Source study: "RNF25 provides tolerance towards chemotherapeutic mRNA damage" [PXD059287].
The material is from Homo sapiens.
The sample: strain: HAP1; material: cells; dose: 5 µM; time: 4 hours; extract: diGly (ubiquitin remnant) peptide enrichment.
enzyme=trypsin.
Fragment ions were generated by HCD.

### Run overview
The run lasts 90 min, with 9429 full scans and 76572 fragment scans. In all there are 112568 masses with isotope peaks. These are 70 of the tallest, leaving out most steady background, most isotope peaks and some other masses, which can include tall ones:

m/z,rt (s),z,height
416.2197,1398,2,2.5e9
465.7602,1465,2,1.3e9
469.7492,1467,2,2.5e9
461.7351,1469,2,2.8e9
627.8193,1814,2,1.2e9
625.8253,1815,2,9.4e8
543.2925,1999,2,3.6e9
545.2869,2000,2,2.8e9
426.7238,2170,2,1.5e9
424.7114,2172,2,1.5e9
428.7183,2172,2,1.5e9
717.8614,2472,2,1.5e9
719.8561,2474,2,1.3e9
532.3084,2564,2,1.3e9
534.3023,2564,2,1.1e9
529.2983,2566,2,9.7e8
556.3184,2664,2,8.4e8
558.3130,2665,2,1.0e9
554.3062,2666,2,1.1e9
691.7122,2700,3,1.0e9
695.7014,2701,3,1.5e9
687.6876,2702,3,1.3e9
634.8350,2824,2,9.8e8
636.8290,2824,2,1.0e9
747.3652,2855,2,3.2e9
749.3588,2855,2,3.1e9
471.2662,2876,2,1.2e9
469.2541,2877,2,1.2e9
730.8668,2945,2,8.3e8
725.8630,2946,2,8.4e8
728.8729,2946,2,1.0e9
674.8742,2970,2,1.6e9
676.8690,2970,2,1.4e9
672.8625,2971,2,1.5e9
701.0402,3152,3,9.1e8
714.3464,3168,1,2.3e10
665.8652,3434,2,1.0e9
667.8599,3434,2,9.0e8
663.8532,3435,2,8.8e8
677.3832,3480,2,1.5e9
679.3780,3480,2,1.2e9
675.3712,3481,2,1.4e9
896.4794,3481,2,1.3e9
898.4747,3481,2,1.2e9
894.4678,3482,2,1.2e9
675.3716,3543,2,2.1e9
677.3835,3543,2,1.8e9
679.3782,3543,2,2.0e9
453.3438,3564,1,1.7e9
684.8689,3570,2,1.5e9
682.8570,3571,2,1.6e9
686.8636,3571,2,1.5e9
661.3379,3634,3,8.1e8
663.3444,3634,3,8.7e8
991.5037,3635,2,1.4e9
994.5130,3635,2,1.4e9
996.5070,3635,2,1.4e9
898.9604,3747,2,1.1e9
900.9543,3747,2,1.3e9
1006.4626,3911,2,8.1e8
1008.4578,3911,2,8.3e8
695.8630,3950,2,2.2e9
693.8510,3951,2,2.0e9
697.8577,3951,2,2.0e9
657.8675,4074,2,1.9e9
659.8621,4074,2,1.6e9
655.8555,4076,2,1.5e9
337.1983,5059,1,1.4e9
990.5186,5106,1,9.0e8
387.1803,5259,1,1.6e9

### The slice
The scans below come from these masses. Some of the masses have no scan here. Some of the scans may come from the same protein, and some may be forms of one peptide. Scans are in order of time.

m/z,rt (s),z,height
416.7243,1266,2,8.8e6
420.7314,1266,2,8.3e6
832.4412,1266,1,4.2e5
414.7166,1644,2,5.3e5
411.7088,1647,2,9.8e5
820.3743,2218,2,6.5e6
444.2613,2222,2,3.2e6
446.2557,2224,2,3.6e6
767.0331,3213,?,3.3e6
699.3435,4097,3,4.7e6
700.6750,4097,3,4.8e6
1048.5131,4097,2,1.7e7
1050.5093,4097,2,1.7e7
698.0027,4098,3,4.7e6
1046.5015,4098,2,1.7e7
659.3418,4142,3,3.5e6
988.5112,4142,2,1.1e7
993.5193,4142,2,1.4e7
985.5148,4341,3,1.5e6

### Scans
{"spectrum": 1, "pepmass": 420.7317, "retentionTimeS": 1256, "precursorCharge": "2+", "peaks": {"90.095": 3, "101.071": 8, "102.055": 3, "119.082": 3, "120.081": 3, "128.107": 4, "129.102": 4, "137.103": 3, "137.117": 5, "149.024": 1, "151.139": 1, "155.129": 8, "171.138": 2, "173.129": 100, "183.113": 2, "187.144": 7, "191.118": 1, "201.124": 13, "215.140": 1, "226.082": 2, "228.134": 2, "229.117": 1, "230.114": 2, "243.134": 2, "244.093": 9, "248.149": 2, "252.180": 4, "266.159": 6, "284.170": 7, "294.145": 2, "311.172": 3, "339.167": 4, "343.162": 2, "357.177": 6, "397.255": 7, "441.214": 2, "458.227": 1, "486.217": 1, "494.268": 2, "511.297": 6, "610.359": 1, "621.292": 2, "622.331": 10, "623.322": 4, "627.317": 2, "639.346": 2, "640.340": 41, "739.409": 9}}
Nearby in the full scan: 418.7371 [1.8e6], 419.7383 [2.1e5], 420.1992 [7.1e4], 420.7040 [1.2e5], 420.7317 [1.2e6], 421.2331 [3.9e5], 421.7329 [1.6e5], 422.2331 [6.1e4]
Call: TVENLEK(+8)
Chance of being right: 99%
Matched peaks: y(1) at 155.13, y(2) at 284.17, y(3) at 397.26, y(4) at 511.30, y(5) at 640.34, y(6) at 739.41, b(2) at 201.12, y(1)-H2O at 137.12, y(2)-H2O at 266.16, y(4)-NH3 at 494.27, y(5)-H2O at 622.33, b(2)-H2O at 183.11, a(2) at 173.13, int LE-CO at 215.14, int EN-H2O at 226.08, int NL at 228.13, int VE at 229.12, int LE at 243.13, int EN at 244.09, int ENL-H2O at 339.17, int VEN at 343.16, int ENL at 357.18, int ENLE at 486.22, Imm-E at 102.06

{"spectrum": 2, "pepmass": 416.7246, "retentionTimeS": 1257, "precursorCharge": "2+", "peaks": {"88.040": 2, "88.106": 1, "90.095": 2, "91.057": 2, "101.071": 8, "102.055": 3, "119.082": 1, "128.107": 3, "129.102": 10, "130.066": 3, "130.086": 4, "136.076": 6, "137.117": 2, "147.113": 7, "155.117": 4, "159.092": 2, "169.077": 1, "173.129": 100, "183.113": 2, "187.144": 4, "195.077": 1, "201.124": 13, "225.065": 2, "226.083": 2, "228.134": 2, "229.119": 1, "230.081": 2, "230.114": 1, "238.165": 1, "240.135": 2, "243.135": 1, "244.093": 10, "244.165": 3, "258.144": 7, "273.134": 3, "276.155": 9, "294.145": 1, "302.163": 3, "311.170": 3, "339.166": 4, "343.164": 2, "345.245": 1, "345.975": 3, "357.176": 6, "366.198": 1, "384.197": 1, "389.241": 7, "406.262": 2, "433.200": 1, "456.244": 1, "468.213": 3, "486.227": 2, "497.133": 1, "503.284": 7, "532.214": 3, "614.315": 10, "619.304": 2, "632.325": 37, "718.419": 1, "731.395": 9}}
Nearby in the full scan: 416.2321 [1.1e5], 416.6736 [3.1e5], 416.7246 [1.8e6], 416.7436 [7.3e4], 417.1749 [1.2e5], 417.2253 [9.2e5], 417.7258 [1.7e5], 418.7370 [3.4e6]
Compared with scan 1, this peptide measures about 8.01 Da lighter. The peaks in common include scan 1's b(2). Shifted by that mass: that scan's y(1) to 147.11, y(2) to 276.16, y(3) to 389.24, y(4) to 503.28, y(5) to 632.33.
Call: TVENLEK
Chance of being right: 99%
Matched peaks: y(1) at 147.11, y(2) at 276.16, y(3) at 389.24, y(4) at 503.28, y(5) at 632.33, y(6) at 731.40, y(6) 2+ at 366.20, b(2) at 201.12, y(1)-H2O at 129.10, y(1)-NH3 at 130.09, y(2)-H2O at 258.14, y(5)-H2O at 614.32, b(2)-H2O at 183.11, a(2) at 173.13, int EN-H2O at 226.08, int NL at 228.13, int VE at 229.12, int LE at 243.14, int EN at 244.09, int ENL-H2O at 339.17, int VEN at 343.16, int ENL at 357.18, int VENL at 456.24, Imm-E at 102.06

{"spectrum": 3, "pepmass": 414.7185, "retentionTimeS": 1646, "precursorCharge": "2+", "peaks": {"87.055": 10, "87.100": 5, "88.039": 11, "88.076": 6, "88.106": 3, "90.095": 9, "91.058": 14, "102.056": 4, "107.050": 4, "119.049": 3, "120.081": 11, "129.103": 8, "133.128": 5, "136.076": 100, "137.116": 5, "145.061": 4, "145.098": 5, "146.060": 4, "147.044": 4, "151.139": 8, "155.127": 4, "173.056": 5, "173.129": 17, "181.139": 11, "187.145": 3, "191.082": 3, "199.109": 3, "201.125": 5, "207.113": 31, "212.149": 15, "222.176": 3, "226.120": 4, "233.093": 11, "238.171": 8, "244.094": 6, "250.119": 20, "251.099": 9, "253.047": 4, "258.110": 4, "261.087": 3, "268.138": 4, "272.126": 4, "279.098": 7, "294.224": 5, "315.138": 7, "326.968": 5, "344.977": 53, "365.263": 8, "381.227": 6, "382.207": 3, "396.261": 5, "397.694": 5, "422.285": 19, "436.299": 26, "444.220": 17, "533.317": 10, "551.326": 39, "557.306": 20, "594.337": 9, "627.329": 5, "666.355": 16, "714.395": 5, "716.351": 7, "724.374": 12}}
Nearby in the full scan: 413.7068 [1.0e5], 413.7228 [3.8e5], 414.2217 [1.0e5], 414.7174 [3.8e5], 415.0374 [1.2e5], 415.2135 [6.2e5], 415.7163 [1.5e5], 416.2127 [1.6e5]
Call: NYDAALR(+6)
Chance of being right: 99%
Matched peaks: y(1) at 181.14, y(2) at 294.22, y(3) at 365.26, y(4) at 436.30, y(5) at 551.33, y(6) at 714.40, y(5)-H2O at 533.32, b(2)-NH3 at 261.09, a(1) at 87.06, a(2) at 250.12, int DAA at 258.11, Imm-D at 88.04, Imm-Y at 136.08

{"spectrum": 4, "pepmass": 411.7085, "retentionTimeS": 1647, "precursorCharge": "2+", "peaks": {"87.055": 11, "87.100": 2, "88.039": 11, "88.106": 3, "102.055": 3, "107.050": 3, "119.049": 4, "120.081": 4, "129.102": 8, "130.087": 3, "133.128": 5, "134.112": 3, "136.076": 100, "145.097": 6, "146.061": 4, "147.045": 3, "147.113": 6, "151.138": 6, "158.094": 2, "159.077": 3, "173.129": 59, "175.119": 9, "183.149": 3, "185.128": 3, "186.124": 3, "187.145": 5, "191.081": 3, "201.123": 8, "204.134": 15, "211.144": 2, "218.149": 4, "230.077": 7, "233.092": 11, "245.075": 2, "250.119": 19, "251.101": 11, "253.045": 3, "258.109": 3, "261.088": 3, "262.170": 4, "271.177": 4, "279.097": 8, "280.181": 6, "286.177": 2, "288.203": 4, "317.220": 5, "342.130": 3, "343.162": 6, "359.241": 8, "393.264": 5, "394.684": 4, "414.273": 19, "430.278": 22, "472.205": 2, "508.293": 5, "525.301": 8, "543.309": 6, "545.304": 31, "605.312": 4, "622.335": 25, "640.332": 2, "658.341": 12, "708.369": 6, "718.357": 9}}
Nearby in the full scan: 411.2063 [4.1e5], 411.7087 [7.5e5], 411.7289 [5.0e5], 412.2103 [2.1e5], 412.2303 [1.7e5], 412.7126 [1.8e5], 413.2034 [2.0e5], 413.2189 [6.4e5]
Relative to scan 3, this peptide measures about 6.02 Da lighter. Moved by the same mass: that scan's y(1) to 175.12, y(2) to 288.20, y(3) to 359.24, y(4) to 430.28, y(5) to 545.30.
Call: NYDAALR
Chance of being right: 98%
Matched peaks: y(1) at 175.12, y(2) at 288.20, y(3) at 359.24, y(4) at 430.28, y(5) at 545.30, y(6) at 708.37, y(1)-NH3 at 158.09, y(2)-NH3 at 271.18, b(2)-NH3 at 261.09, a(1) at 87.06, a(2) at 250.12, int DAA at 258.11, Imm-D at 88.04, Imm-Y at 136.08

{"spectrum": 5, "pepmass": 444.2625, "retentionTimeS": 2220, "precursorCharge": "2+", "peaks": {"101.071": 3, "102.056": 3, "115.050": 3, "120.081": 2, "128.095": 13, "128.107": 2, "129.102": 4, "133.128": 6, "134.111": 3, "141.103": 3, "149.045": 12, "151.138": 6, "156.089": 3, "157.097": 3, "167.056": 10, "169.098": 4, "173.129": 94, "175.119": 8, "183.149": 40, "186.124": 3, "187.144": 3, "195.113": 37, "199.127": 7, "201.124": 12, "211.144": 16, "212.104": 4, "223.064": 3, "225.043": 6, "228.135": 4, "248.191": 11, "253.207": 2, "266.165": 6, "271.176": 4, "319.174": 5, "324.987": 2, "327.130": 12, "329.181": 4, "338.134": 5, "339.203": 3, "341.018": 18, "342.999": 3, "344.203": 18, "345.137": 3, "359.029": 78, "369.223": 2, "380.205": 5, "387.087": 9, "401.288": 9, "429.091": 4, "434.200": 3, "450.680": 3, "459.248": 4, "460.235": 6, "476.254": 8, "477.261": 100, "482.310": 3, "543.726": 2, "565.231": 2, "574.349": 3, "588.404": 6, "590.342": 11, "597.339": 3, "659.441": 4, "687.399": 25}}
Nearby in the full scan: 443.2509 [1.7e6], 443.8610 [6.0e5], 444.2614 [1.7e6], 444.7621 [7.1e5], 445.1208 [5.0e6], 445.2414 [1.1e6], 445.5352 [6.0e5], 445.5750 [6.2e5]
Call: SLPLPNDK(+4)
Chance of being right: 99%
Matched peaks: y(1) at 151.14, y(2) at 266.17, y(3) at 380.21, y(4) at 477.26, y(5) at 590.34, y(6) at 687.40, y(6) 2+ at 344.20, b(2) at 201.12, y(1)-H2O at 133.13, y(1)-NH3 at 134.11, y(4)-H2O at 459.25, y(4)-NH3 at 460.24, a(2) at 173.13, int LP-CO at 183.15, int LP at 211.14, int PN at 212.10, int PND at 327.13

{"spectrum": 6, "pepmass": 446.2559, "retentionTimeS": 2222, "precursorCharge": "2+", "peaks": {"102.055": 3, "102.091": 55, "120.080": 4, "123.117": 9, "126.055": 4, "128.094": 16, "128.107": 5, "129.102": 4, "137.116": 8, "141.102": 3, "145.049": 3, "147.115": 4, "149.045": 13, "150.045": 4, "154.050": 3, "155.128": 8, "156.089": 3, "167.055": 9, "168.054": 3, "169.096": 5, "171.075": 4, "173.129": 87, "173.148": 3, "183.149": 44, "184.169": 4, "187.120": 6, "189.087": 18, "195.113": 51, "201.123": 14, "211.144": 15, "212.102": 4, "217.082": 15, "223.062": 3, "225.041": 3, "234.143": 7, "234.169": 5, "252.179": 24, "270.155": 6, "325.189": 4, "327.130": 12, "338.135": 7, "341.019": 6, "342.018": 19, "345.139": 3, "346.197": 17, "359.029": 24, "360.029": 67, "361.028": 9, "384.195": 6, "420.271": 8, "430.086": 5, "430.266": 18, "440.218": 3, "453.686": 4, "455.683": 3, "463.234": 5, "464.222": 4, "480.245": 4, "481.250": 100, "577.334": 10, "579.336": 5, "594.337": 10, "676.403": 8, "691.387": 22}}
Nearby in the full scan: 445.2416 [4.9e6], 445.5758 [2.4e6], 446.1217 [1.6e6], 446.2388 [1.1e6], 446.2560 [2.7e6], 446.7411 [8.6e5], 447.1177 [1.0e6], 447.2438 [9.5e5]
Compared with scan 5, the neutral mass is about 3.99 Da heavier. The peaks in common include that scan's b(2). Shifted by that mass: scan 5's y(1) to 155.13, y(2) to 270.16, y(3) to 384.20, y(4) to 481.25, y(5) to 594.34.
Call: SLPLPNDK(+8)
Chance of being right: 99%
Matched peaks: y(1) at 155.13, y(2) at 270.16, y(3) at 384.20, y(4) at 481.25, y(5) at 594.34, y(6) at 691.39, y(6) 2+ at 346.20, b(2) at 201.12, y(1)-H2O at 137.12, y(4)-H2O at 463.23, y(4)-NH3 at 464.22, a(2) at 173.13, int LPN at 325.19, int PND at 327.13

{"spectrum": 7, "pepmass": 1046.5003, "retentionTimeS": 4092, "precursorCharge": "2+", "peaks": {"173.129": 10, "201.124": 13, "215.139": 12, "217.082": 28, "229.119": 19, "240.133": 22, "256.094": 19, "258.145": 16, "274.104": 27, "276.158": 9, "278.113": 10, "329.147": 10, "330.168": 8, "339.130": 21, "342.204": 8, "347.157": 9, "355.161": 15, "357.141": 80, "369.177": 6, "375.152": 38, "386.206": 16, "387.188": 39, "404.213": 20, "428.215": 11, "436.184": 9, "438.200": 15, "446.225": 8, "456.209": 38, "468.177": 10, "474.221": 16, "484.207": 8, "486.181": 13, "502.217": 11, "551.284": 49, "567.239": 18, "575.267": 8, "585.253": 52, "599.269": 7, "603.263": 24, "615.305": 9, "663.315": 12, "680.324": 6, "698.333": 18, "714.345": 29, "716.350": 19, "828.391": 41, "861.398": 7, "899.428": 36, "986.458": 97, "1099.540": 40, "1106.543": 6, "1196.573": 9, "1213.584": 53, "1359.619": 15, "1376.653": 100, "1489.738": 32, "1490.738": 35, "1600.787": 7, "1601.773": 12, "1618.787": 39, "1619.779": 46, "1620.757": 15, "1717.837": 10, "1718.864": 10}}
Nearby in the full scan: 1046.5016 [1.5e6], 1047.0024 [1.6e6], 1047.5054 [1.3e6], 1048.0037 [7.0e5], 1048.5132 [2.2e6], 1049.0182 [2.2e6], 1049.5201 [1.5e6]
Call: TDGTVEIYNLSANYFQEK
Chance of being right: 99%
Matched peaks: y(2) at 276.16, y(3) at 404.21, y(4) at 551.28, y(5) at 714.35, y(6) at 828.39, y(7) at 899.43, y(8) at 986.46, y(9) at 1099.54, y(10) at 1213.58, y(11) at 1376.65, y(12) at 1489.74, y(13) at 1618.79, y(14) at 1717.84, b(2) at 217.08, b(3) at 274.10, b(4) at 375.15, b(5) at 474.22, b(6) at 603.26, b(7) at 716.35, b(10) at 1106.54, y(2)-H2O at 258.15, y(3)-H2O at 386.21, y(3)-NH3 at 387.19, y(10)-NH3 at 1196.57, y(11)-NH3 at 1359.62, y(11)-NH3 2+ at 680.32, y(13)-H2O at 1600.79, y(13)-NH3 at 1601.77, b(3)-H2O at 256.09, b(4)-H2O at 357.14, b(5)-H2O at 456.21, b(6)-H2O at 585.25, b(7)-H2O at 698.33, b(8)-H2O at 861.40, a(4) at 347.16, a(5) at 446.23, a(6) at 575.27, int TV-CO at 173.13, int TV at 201.12, int VE at 229.12, int YN at 278.11, int TVE at 330.17, int VEI at 342.20, int SANY at 436.18, y(12) iso1 at 1490.74, y(13) iso1 at 1619.78

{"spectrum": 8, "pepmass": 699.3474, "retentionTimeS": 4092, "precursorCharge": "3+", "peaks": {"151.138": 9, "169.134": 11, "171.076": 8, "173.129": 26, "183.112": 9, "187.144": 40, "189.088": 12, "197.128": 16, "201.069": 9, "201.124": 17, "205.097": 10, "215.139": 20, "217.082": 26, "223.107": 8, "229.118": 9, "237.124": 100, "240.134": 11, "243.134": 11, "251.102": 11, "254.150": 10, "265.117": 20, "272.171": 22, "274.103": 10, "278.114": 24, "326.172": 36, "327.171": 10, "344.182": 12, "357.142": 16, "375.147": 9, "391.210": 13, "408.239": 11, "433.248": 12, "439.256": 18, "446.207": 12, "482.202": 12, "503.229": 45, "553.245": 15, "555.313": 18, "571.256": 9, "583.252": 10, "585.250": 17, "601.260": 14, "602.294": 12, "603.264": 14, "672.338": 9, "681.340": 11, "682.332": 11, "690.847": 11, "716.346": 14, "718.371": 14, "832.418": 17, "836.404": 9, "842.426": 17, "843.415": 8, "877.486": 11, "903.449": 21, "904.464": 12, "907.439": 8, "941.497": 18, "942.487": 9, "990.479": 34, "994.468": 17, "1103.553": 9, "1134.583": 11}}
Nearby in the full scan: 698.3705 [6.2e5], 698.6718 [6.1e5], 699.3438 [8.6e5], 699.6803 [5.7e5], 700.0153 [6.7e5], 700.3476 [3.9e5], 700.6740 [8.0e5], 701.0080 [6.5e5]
Relative to scan 7, this peptide measures about 4.03 Da heavier. The peaks in common include that scan's b(2), b(3), b(4), b(6) and b(7). Shifted by that mass: scan 7's y(3) to 408.24, y(4) to 555.31, y(5) to 718.37, y(6) to 832.42, y(7) to 903.45.
Call: TDGTVEIYNLSANYFQEK(+4)
Chance of being right: 99%
Matched peaks: y(1) at 151.14, y(3) at 408.24, y(4) at 555.31, y(5) at 718.37, y(6) at 832.42, y(7) at 903.45, y(8) at 990.48, y(9) at 1103.55, y(11) 2+ at 690.85, b(2) at 217.08, b(3) at 274.10, b(4) at 375.15, b(6) at 603.26, b(7) at 716.35, y(3)-NH3 at 391.21, y(11)-NH3 2+ at 682.33, b(4)-H2O at 357.14, b(6)-H2O at 585.25, a(2) at 189.09

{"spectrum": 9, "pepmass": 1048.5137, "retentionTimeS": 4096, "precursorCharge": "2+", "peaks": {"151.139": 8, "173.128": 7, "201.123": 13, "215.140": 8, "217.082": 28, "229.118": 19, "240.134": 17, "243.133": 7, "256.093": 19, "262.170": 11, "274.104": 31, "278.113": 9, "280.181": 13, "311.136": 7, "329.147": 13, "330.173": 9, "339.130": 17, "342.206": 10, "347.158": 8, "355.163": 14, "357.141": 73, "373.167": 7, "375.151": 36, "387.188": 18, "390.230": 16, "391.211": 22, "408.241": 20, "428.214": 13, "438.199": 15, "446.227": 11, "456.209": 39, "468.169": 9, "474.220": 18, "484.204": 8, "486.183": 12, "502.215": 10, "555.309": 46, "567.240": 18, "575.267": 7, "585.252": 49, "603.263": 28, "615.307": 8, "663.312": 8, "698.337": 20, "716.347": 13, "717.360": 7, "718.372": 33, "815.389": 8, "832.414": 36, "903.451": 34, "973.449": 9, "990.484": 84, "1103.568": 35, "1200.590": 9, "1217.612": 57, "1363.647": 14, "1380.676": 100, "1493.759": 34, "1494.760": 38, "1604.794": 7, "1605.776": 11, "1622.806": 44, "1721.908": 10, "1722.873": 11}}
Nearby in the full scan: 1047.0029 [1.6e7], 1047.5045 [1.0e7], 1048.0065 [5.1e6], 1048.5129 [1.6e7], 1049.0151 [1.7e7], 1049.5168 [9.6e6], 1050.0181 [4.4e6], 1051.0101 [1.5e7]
The same neutral mass as scan 8, in a different charge state and at about the same time. Recurring here: that scan's y(1), y(3), y(4), y(5), y(6), y(7), y(8) and y(9).
Call: TDGTVEIYNLSANYFQEK(+4)
Chance of being right: 99%
Matched peaks: y(1) at 151.14, y(2) at 280.18, y(3) at 408.24, y(4) at 555.31, y(5) at 718.37, y(6) at 832.41, y(7) at 903.45, y(8) at 990.48, y(9) at 1103.57, y(10) at 1217.61, y(11) at 1380.68, y(12) at 1493.76, y(13) at 1622.81, b(2) at 217.08, b(3) at 274.10, b(4) at 375.15, b(5) at 474.22, b(6) at 603.26, b(7) at 716.35, y(2)-H2O at 262.17, y(3)-H2O at 390.23, y(3)-NH3 at 391.21, y(6)-NH3 at 815.39, y(8)-NH3 at 973.45, y(10)-NH3 at 1200.59, y(11)-NH3 at 1363.65, y(13)-H2O at 1604.79, y(13)-NH3 at 1605.78, b(3)-H2O at 256.09, b(4)-H2O at 357.14, b(5)-H2O at 456.21, b(6)-H2O at 585.25, b(7)-H2O at 698.34, a(4) at 347.16, a(5) at 446.23, a(6) at 575.27, int TV-CO at 173.13, int TV at 201.12, int EI-CO at 215.14, int VE at 229.12, int EI at 243.13, int YN at 278.11, int VEI at 342.21, int GTVE at 387.19, y(12) iso1 at 1494.76

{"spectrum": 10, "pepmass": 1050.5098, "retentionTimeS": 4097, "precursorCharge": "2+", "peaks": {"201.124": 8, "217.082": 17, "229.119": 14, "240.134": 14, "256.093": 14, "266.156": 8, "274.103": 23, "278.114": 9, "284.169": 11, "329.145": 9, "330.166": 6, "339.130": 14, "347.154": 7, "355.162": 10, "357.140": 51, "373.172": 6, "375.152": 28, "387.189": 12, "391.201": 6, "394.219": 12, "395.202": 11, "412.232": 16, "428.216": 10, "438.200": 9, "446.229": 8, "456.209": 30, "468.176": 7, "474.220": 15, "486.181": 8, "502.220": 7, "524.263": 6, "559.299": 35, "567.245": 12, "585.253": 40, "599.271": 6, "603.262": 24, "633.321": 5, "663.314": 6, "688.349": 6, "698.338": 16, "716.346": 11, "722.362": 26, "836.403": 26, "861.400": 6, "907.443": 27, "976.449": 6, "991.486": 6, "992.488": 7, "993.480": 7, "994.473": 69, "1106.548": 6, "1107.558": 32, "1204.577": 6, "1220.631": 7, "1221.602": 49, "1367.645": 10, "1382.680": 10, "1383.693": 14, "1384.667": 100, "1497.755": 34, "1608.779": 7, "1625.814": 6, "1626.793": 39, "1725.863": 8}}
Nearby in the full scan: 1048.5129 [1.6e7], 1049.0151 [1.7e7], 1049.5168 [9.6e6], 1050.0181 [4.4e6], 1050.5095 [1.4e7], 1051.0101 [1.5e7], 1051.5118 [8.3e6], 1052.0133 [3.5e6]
Against scan 7, this peptide measures about 8.02 Da heavier. Recurring here: scan 7's b(2), b(3), b(4), b(5), b(6), b(7) and b(10). Shifted by that mass: scan 7's y(2) to 284.17, y(3) to 412.23, y(4) to 559.30, y(5) to 722.36, y(6) to 836.40.
Call: TDGTVEIYNLSANYFQEK(+8)
Chance of being right: 99%
Matched peaks: y(2) at 284.17, y(3) at 412.23, y(4) at 559.30, y(5) at 722.36, y(6) at 836.40, y(7) at 907.44, y(8) at 994.47, y(9) at 1107.56, y(10) at 1221.60, y(11) at 1384.67, y(12) at 1497.76, y(13) at 1626.79, y(14) at 1725.86, b(2) at 217.08, b(3) at 274.10, b(4) at 375.15, b(5) at 474.22, b(6) at 603.26, b(7) at 716.35, b(10) at 1106.55, y(2)-H2O at 266.16, y(3)-H2O at 394.22, y(3)-NH3 at 395.20, y(10)-NH3 at 1204.58, y(11)-NH3 at 1367.65, y(13)-H2O at 1608.78, b(3)-H2O at 256.09, b(4)-H2O at 357.14, b(5)-H2O at 456.21, b(6)-H2O at 585.25, b(7)-H2O at 698.34, b(8)-H2O at 861.40, a(4) at 347.15, a(7) at 688.35, int TV at 201.12, int VE at 229.12, int YN at 278.11, int TVE at 330.17, int DGTV at 373.17, int GTVE at 387.19, int IYN at 391.20

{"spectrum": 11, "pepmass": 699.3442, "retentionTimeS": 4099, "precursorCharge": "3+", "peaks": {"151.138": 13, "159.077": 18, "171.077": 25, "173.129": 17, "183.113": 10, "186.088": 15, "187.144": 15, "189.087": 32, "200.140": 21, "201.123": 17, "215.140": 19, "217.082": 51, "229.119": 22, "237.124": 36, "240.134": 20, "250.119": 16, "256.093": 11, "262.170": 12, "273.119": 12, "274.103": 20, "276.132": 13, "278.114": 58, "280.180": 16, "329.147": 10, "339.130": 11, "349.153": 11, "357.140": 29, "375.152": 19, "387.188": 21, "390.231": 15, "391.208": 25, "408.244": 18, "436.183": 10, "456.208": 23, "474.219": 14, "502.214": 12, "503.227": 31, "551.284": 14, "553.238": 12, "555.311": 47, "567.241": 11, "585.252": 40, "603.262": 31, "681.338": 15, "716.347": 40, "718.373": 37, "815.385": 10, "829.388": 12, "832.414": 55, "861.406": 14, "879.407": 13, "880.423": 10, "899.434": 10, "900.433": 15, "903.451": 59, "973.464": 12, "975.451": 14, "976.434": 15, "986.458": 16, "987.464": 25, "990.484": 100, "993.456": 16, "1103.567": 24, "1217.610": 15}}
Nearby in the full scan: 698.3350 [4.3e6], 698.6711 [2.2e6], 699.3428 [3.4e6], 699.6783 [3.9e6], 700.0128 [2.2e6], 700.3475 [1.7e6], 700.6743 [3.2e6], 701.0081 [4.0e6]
Same neutral mass as scan 9, in a different charge state and at about the same time. Shared peaks include that scan's y(3), y(4), y(5), y(6), y(7), y(8), y(9) and y(10).
Call: TDGTVEIYNLSANYFQEK(+4)
Chance of being right: 99%
Matched peaks: y(1) at 151.14, y(2) at 280.18, y(3) at 408.24, y(4) at 555.31, y(5) at 718.37, y(6) at 832.41, y(7) at 903.45, y(8) at 990.48, y(9) at 1103.57, y(10) at 1217.61, b(2) at 217.08, b(3) at 274.10, b(4) at 375.15, b(5) at 474.22, b(6) at 603.26, b(7) at 716.35, b(8) at 879.41, b(9) at 993.46, y(2)-H2O at 262.17, y(3)-H2O at 390.23, y(3)-NH3 at 391.21, y(6)-NH3 at 815.39, y(8)-NH3 at 973.46, b(3)-H2O at 256.09, b(4)-H2O at 357.14, b(5)-H2O at 456.21, b(6)-H2O at 585.25, b(8)-H2O at 861.41, b(9)-H2O at 975.45, b(9)-NH3 at 976.43, a(2) at 189.09, int GT at 159.08, int TV-CO at 173.13, int TV-H2O at 183.11, int AN at 186.09, int TV at 201.12, int VE at 229.12, int YN-CO at 250.12, int SAN at 273.12, int YN at 278.11, int ANY at 349.15, int GTVE at 387.19, int SANY at 436.18, int NYFQ at 553.24

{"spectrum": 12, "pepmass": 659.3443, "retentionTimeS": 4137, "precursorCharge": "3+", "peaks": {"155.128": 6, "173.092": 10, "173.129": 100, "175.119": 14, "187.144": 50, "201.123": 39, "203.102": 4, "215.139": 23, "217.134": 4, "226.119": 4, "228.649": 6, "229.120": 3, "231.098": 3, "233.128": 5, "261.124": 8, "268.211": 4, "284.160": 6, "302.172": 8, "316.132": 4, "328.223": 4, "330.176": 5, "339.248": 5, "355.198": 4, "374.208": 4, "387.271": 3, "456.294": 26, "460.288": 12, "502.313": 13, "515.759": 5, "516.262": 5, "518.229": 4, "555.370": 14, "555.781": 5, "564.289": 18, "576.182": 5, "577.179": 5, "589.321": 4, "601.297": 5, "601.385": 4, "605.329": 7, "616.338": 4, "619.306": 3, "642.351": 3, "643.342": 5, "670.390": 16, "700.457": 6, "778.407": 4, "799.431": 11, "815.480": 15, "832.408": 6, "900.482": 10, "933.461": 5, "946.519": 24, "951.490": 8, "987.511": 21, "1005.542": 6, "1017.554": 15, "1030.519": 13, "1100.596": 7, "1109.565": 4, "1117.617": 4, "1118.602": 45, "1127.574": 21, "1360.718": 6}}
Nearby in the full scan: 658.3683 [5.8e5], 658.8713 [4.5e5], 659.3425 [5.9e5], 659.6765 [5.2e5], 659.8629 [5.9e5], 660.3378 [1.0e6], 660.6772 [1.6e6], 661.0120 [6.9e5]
Call: TLLYNPFPPTNESDVIR
Chance of being right: 99%
Matched peaks: y(1) at 175.12, y(3) at 387.27, y(5) at 589.32, y(7) at 832.41, y(8) at 933.46, y(9) at 1030.52, y(9) 2+ at 515.76, y(10) at 1127.57, y(10) 2+ at 564.29, b(2) at 215.14, b(3) at 328.22, b(5) at 605.33, b(8) at 946.52, y(10)-H2O at 1109.57, y(10)-NH3 2+ at 555.78, a(2) at 187.14, y(9) 2+ iso1 at 516.26
Further peaks fit a co-eluting peptide: TLTTMAPYLSTEDVPLAR (3+), giving y(4) at 456.29, y(6) at 670.39, y(7) at 799.43, y(8) at 900.48, y(9) at 987.51, y(10) at 1100.60, y(12) at 1360.72

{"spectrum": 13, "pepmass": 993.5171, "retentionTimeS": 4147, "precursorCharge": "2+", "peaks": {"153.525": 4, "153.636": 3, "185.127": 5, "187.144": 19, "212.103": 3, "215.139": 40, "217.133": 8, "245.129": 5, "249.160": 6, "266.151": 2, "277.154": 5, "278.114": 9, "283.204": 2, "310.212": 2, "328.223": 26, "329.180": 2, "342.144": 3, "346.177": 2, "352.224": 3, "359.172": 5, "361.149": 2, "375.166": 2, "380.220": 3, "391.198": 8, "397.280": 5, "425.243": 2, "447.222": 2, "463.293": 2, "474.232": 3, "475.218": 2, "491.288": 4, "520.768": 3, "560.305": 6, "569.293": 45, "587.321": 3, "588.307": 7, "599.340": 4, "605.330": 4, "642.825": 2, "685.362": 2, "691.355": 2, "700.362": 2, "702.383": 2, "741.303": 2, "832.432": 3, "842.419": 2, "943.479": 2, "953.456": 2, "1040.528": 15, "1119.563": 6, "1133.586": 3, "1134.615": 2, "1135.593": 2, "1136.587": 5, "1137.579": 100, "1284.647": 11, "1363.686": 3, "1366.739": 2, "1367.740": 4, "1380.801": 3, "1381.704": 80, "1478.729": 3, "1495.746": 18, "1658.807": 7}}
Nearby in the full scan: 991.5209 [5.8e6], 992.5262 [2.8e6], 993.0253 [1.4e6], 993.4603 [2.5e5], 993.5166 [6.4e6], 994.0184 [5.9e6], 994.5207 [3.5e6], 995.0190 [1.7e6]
Against scan 12, the neutral mass is about 10.01 Da heavier. Shared peaks include that scan's b(2), b(3) and b(5). Shifted by that mass: that scan's y(1) to 185.13, y(3) to 397.28, y(5) to 599.34, y(7) to 842.42, y(8) to 943.48.
Call: TLLYNPFPPTNESDVIR(+10)
Chance of being right: 99%
Matched peaks: y(1) at 185.13, y(3) at 397.28, y(5) at 599.34, y(7) at 842.42, y(8) at 943.48, y(9) at 1040.53, y(9) 2+ at 520.77, y(10) at 1137.58, y(10) 2+ at 569.29, y(11) at 1284.65, y(11) 2+ at 642.83, y(12) at 1381.70, y(12) 2+ at 691.36, y(13) at 1495.75, y(14) at 1658.81, b(2) at 215.14, b(3) at 328.22, b(4) at 491.29, b(5) at 605.33, b(6) at 702.38, y(10)-H2O at 1119.56, y(12)-H2O at 1363.69, y(13)-NH3 at 1478.73, b(3)-H2O at 310.21, b(5)-H2O at 587.32, b(5)-NH3 at 588.31, b(6)-NH3 at 685.36, b(7)-NH3 at 832.43, a(2) at 187.14, a(4) at 463.29, int NP at 212.10, int PF-CO at 217.13, int PF at 245.13, int LY-CO at 249.16, int LY at 277.15, int YN at 278.11, int NPF at 359.17, int YNP at 375.17, int LYN at 391.20

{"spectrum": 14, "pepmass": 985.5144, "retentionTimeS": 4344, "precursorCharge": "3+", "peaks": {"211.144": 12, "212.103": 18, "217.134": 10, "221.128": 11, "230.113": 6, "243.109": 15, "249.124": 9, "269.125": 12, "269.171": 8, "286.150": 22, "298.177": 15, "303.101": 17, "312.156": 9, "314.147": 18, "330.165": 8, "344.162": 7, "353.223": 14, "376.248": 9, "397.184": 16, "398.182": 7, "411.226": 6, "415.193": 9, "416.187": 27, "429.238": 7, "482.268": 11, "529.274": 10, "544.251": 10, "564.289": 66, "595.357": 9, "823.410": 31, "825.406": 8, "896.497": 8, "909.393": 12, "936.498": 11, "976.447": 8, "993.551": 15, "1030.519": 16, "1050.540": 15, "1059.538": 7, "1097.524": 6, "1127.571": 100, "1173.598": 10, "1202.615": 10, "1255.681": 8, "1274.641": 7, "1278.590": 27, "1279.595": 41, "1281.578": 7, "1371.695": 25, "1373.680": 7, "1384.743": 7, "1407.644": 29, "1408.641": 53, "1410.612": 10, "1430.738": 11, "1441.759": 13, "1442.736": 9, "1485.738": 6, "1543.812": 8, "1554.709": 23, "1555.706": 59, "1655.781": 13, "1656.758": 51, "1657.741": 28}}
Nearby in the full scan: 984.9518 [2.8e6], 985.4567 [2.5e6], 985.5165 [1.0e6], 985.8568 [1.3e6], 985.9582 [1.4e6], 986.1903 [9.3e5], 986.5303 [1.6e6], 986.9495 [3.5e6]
Relative to scan 12, this peptide measures about 978.51 Da heavier. Recurring here: scan 12's y(9), y(10) and y(10) 2+.
Call: SLPLPNDK(gg)TLLYNPFPPTNESDVIR
Chance of being right: 90%
Matched peaks: y(9) at 1030.52, y(10) at 1127.57, y(10) 2+ at 564.29, y(11) at 1274.64, y(12) at 1371.70, y(13) at 1485.74, b(3) at 298.18

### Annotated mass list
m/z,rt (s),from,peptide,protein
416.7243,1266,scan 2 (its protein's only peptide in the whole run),TVENLEK,NT5C2 (rests on one peptide)
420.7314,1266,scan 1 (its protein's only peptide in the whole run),TVENLEK(+8),NT5C2 (rests on one peptide)
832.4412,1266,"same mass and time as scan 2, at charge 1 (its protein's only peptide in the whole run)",TVENLEK,NT5C2 (rests on one peptide)
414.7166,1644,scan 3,NYDAALR(+6),UTP4
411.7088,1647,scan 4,NYDAALR,UTP4
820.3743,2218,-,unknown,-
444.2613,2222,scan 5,SLPLPNDK(+4),UTP4
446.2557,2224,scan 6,SLPLPNDK(+8),UTP4
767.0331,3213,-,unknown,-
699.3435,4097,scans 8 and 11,TDGTVEIYNLSANYFQEK(+4),UTP4
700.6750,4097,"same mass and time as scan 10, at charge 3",TDGTVEIYNLSANYFQEK(+8),UTP4
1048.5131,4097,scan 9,TDGTVEIYNLSANYFQEK(+4),UTP4
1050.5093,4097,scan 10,TDGTVEIYNLSANYFQEK(+8),UTP4
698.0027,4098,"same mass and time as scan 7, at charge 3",TDGTVEIYNLSANYFQEK,UTP4
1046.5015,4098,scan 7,TDGTVEIYNLSANYFQEK,UTP4
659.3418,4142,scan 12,TLLYNPFPPTNESDVIR,UTP4
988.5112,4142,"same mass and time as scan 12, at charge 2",TLLYNPFPPTNESDVIR,UTP4
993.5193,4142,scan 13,TLLYNPFPPTNESDVIR(+10),UTP4
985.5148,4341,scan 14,SLPLPNDK(gg)TLLYNPFPPTNESDVIR,UTP4

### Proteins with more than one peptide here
- Scans 3, 4, 5, 6, 7, 8, 9, 10, 11, 12, 13 and 14: 5 peptides of U3 small nucleolar RNA-associated protein 4 homolog (UTP4, Q969X6). These scans cover residues 36-53, 322-328 and 610-634 of its 686 residues.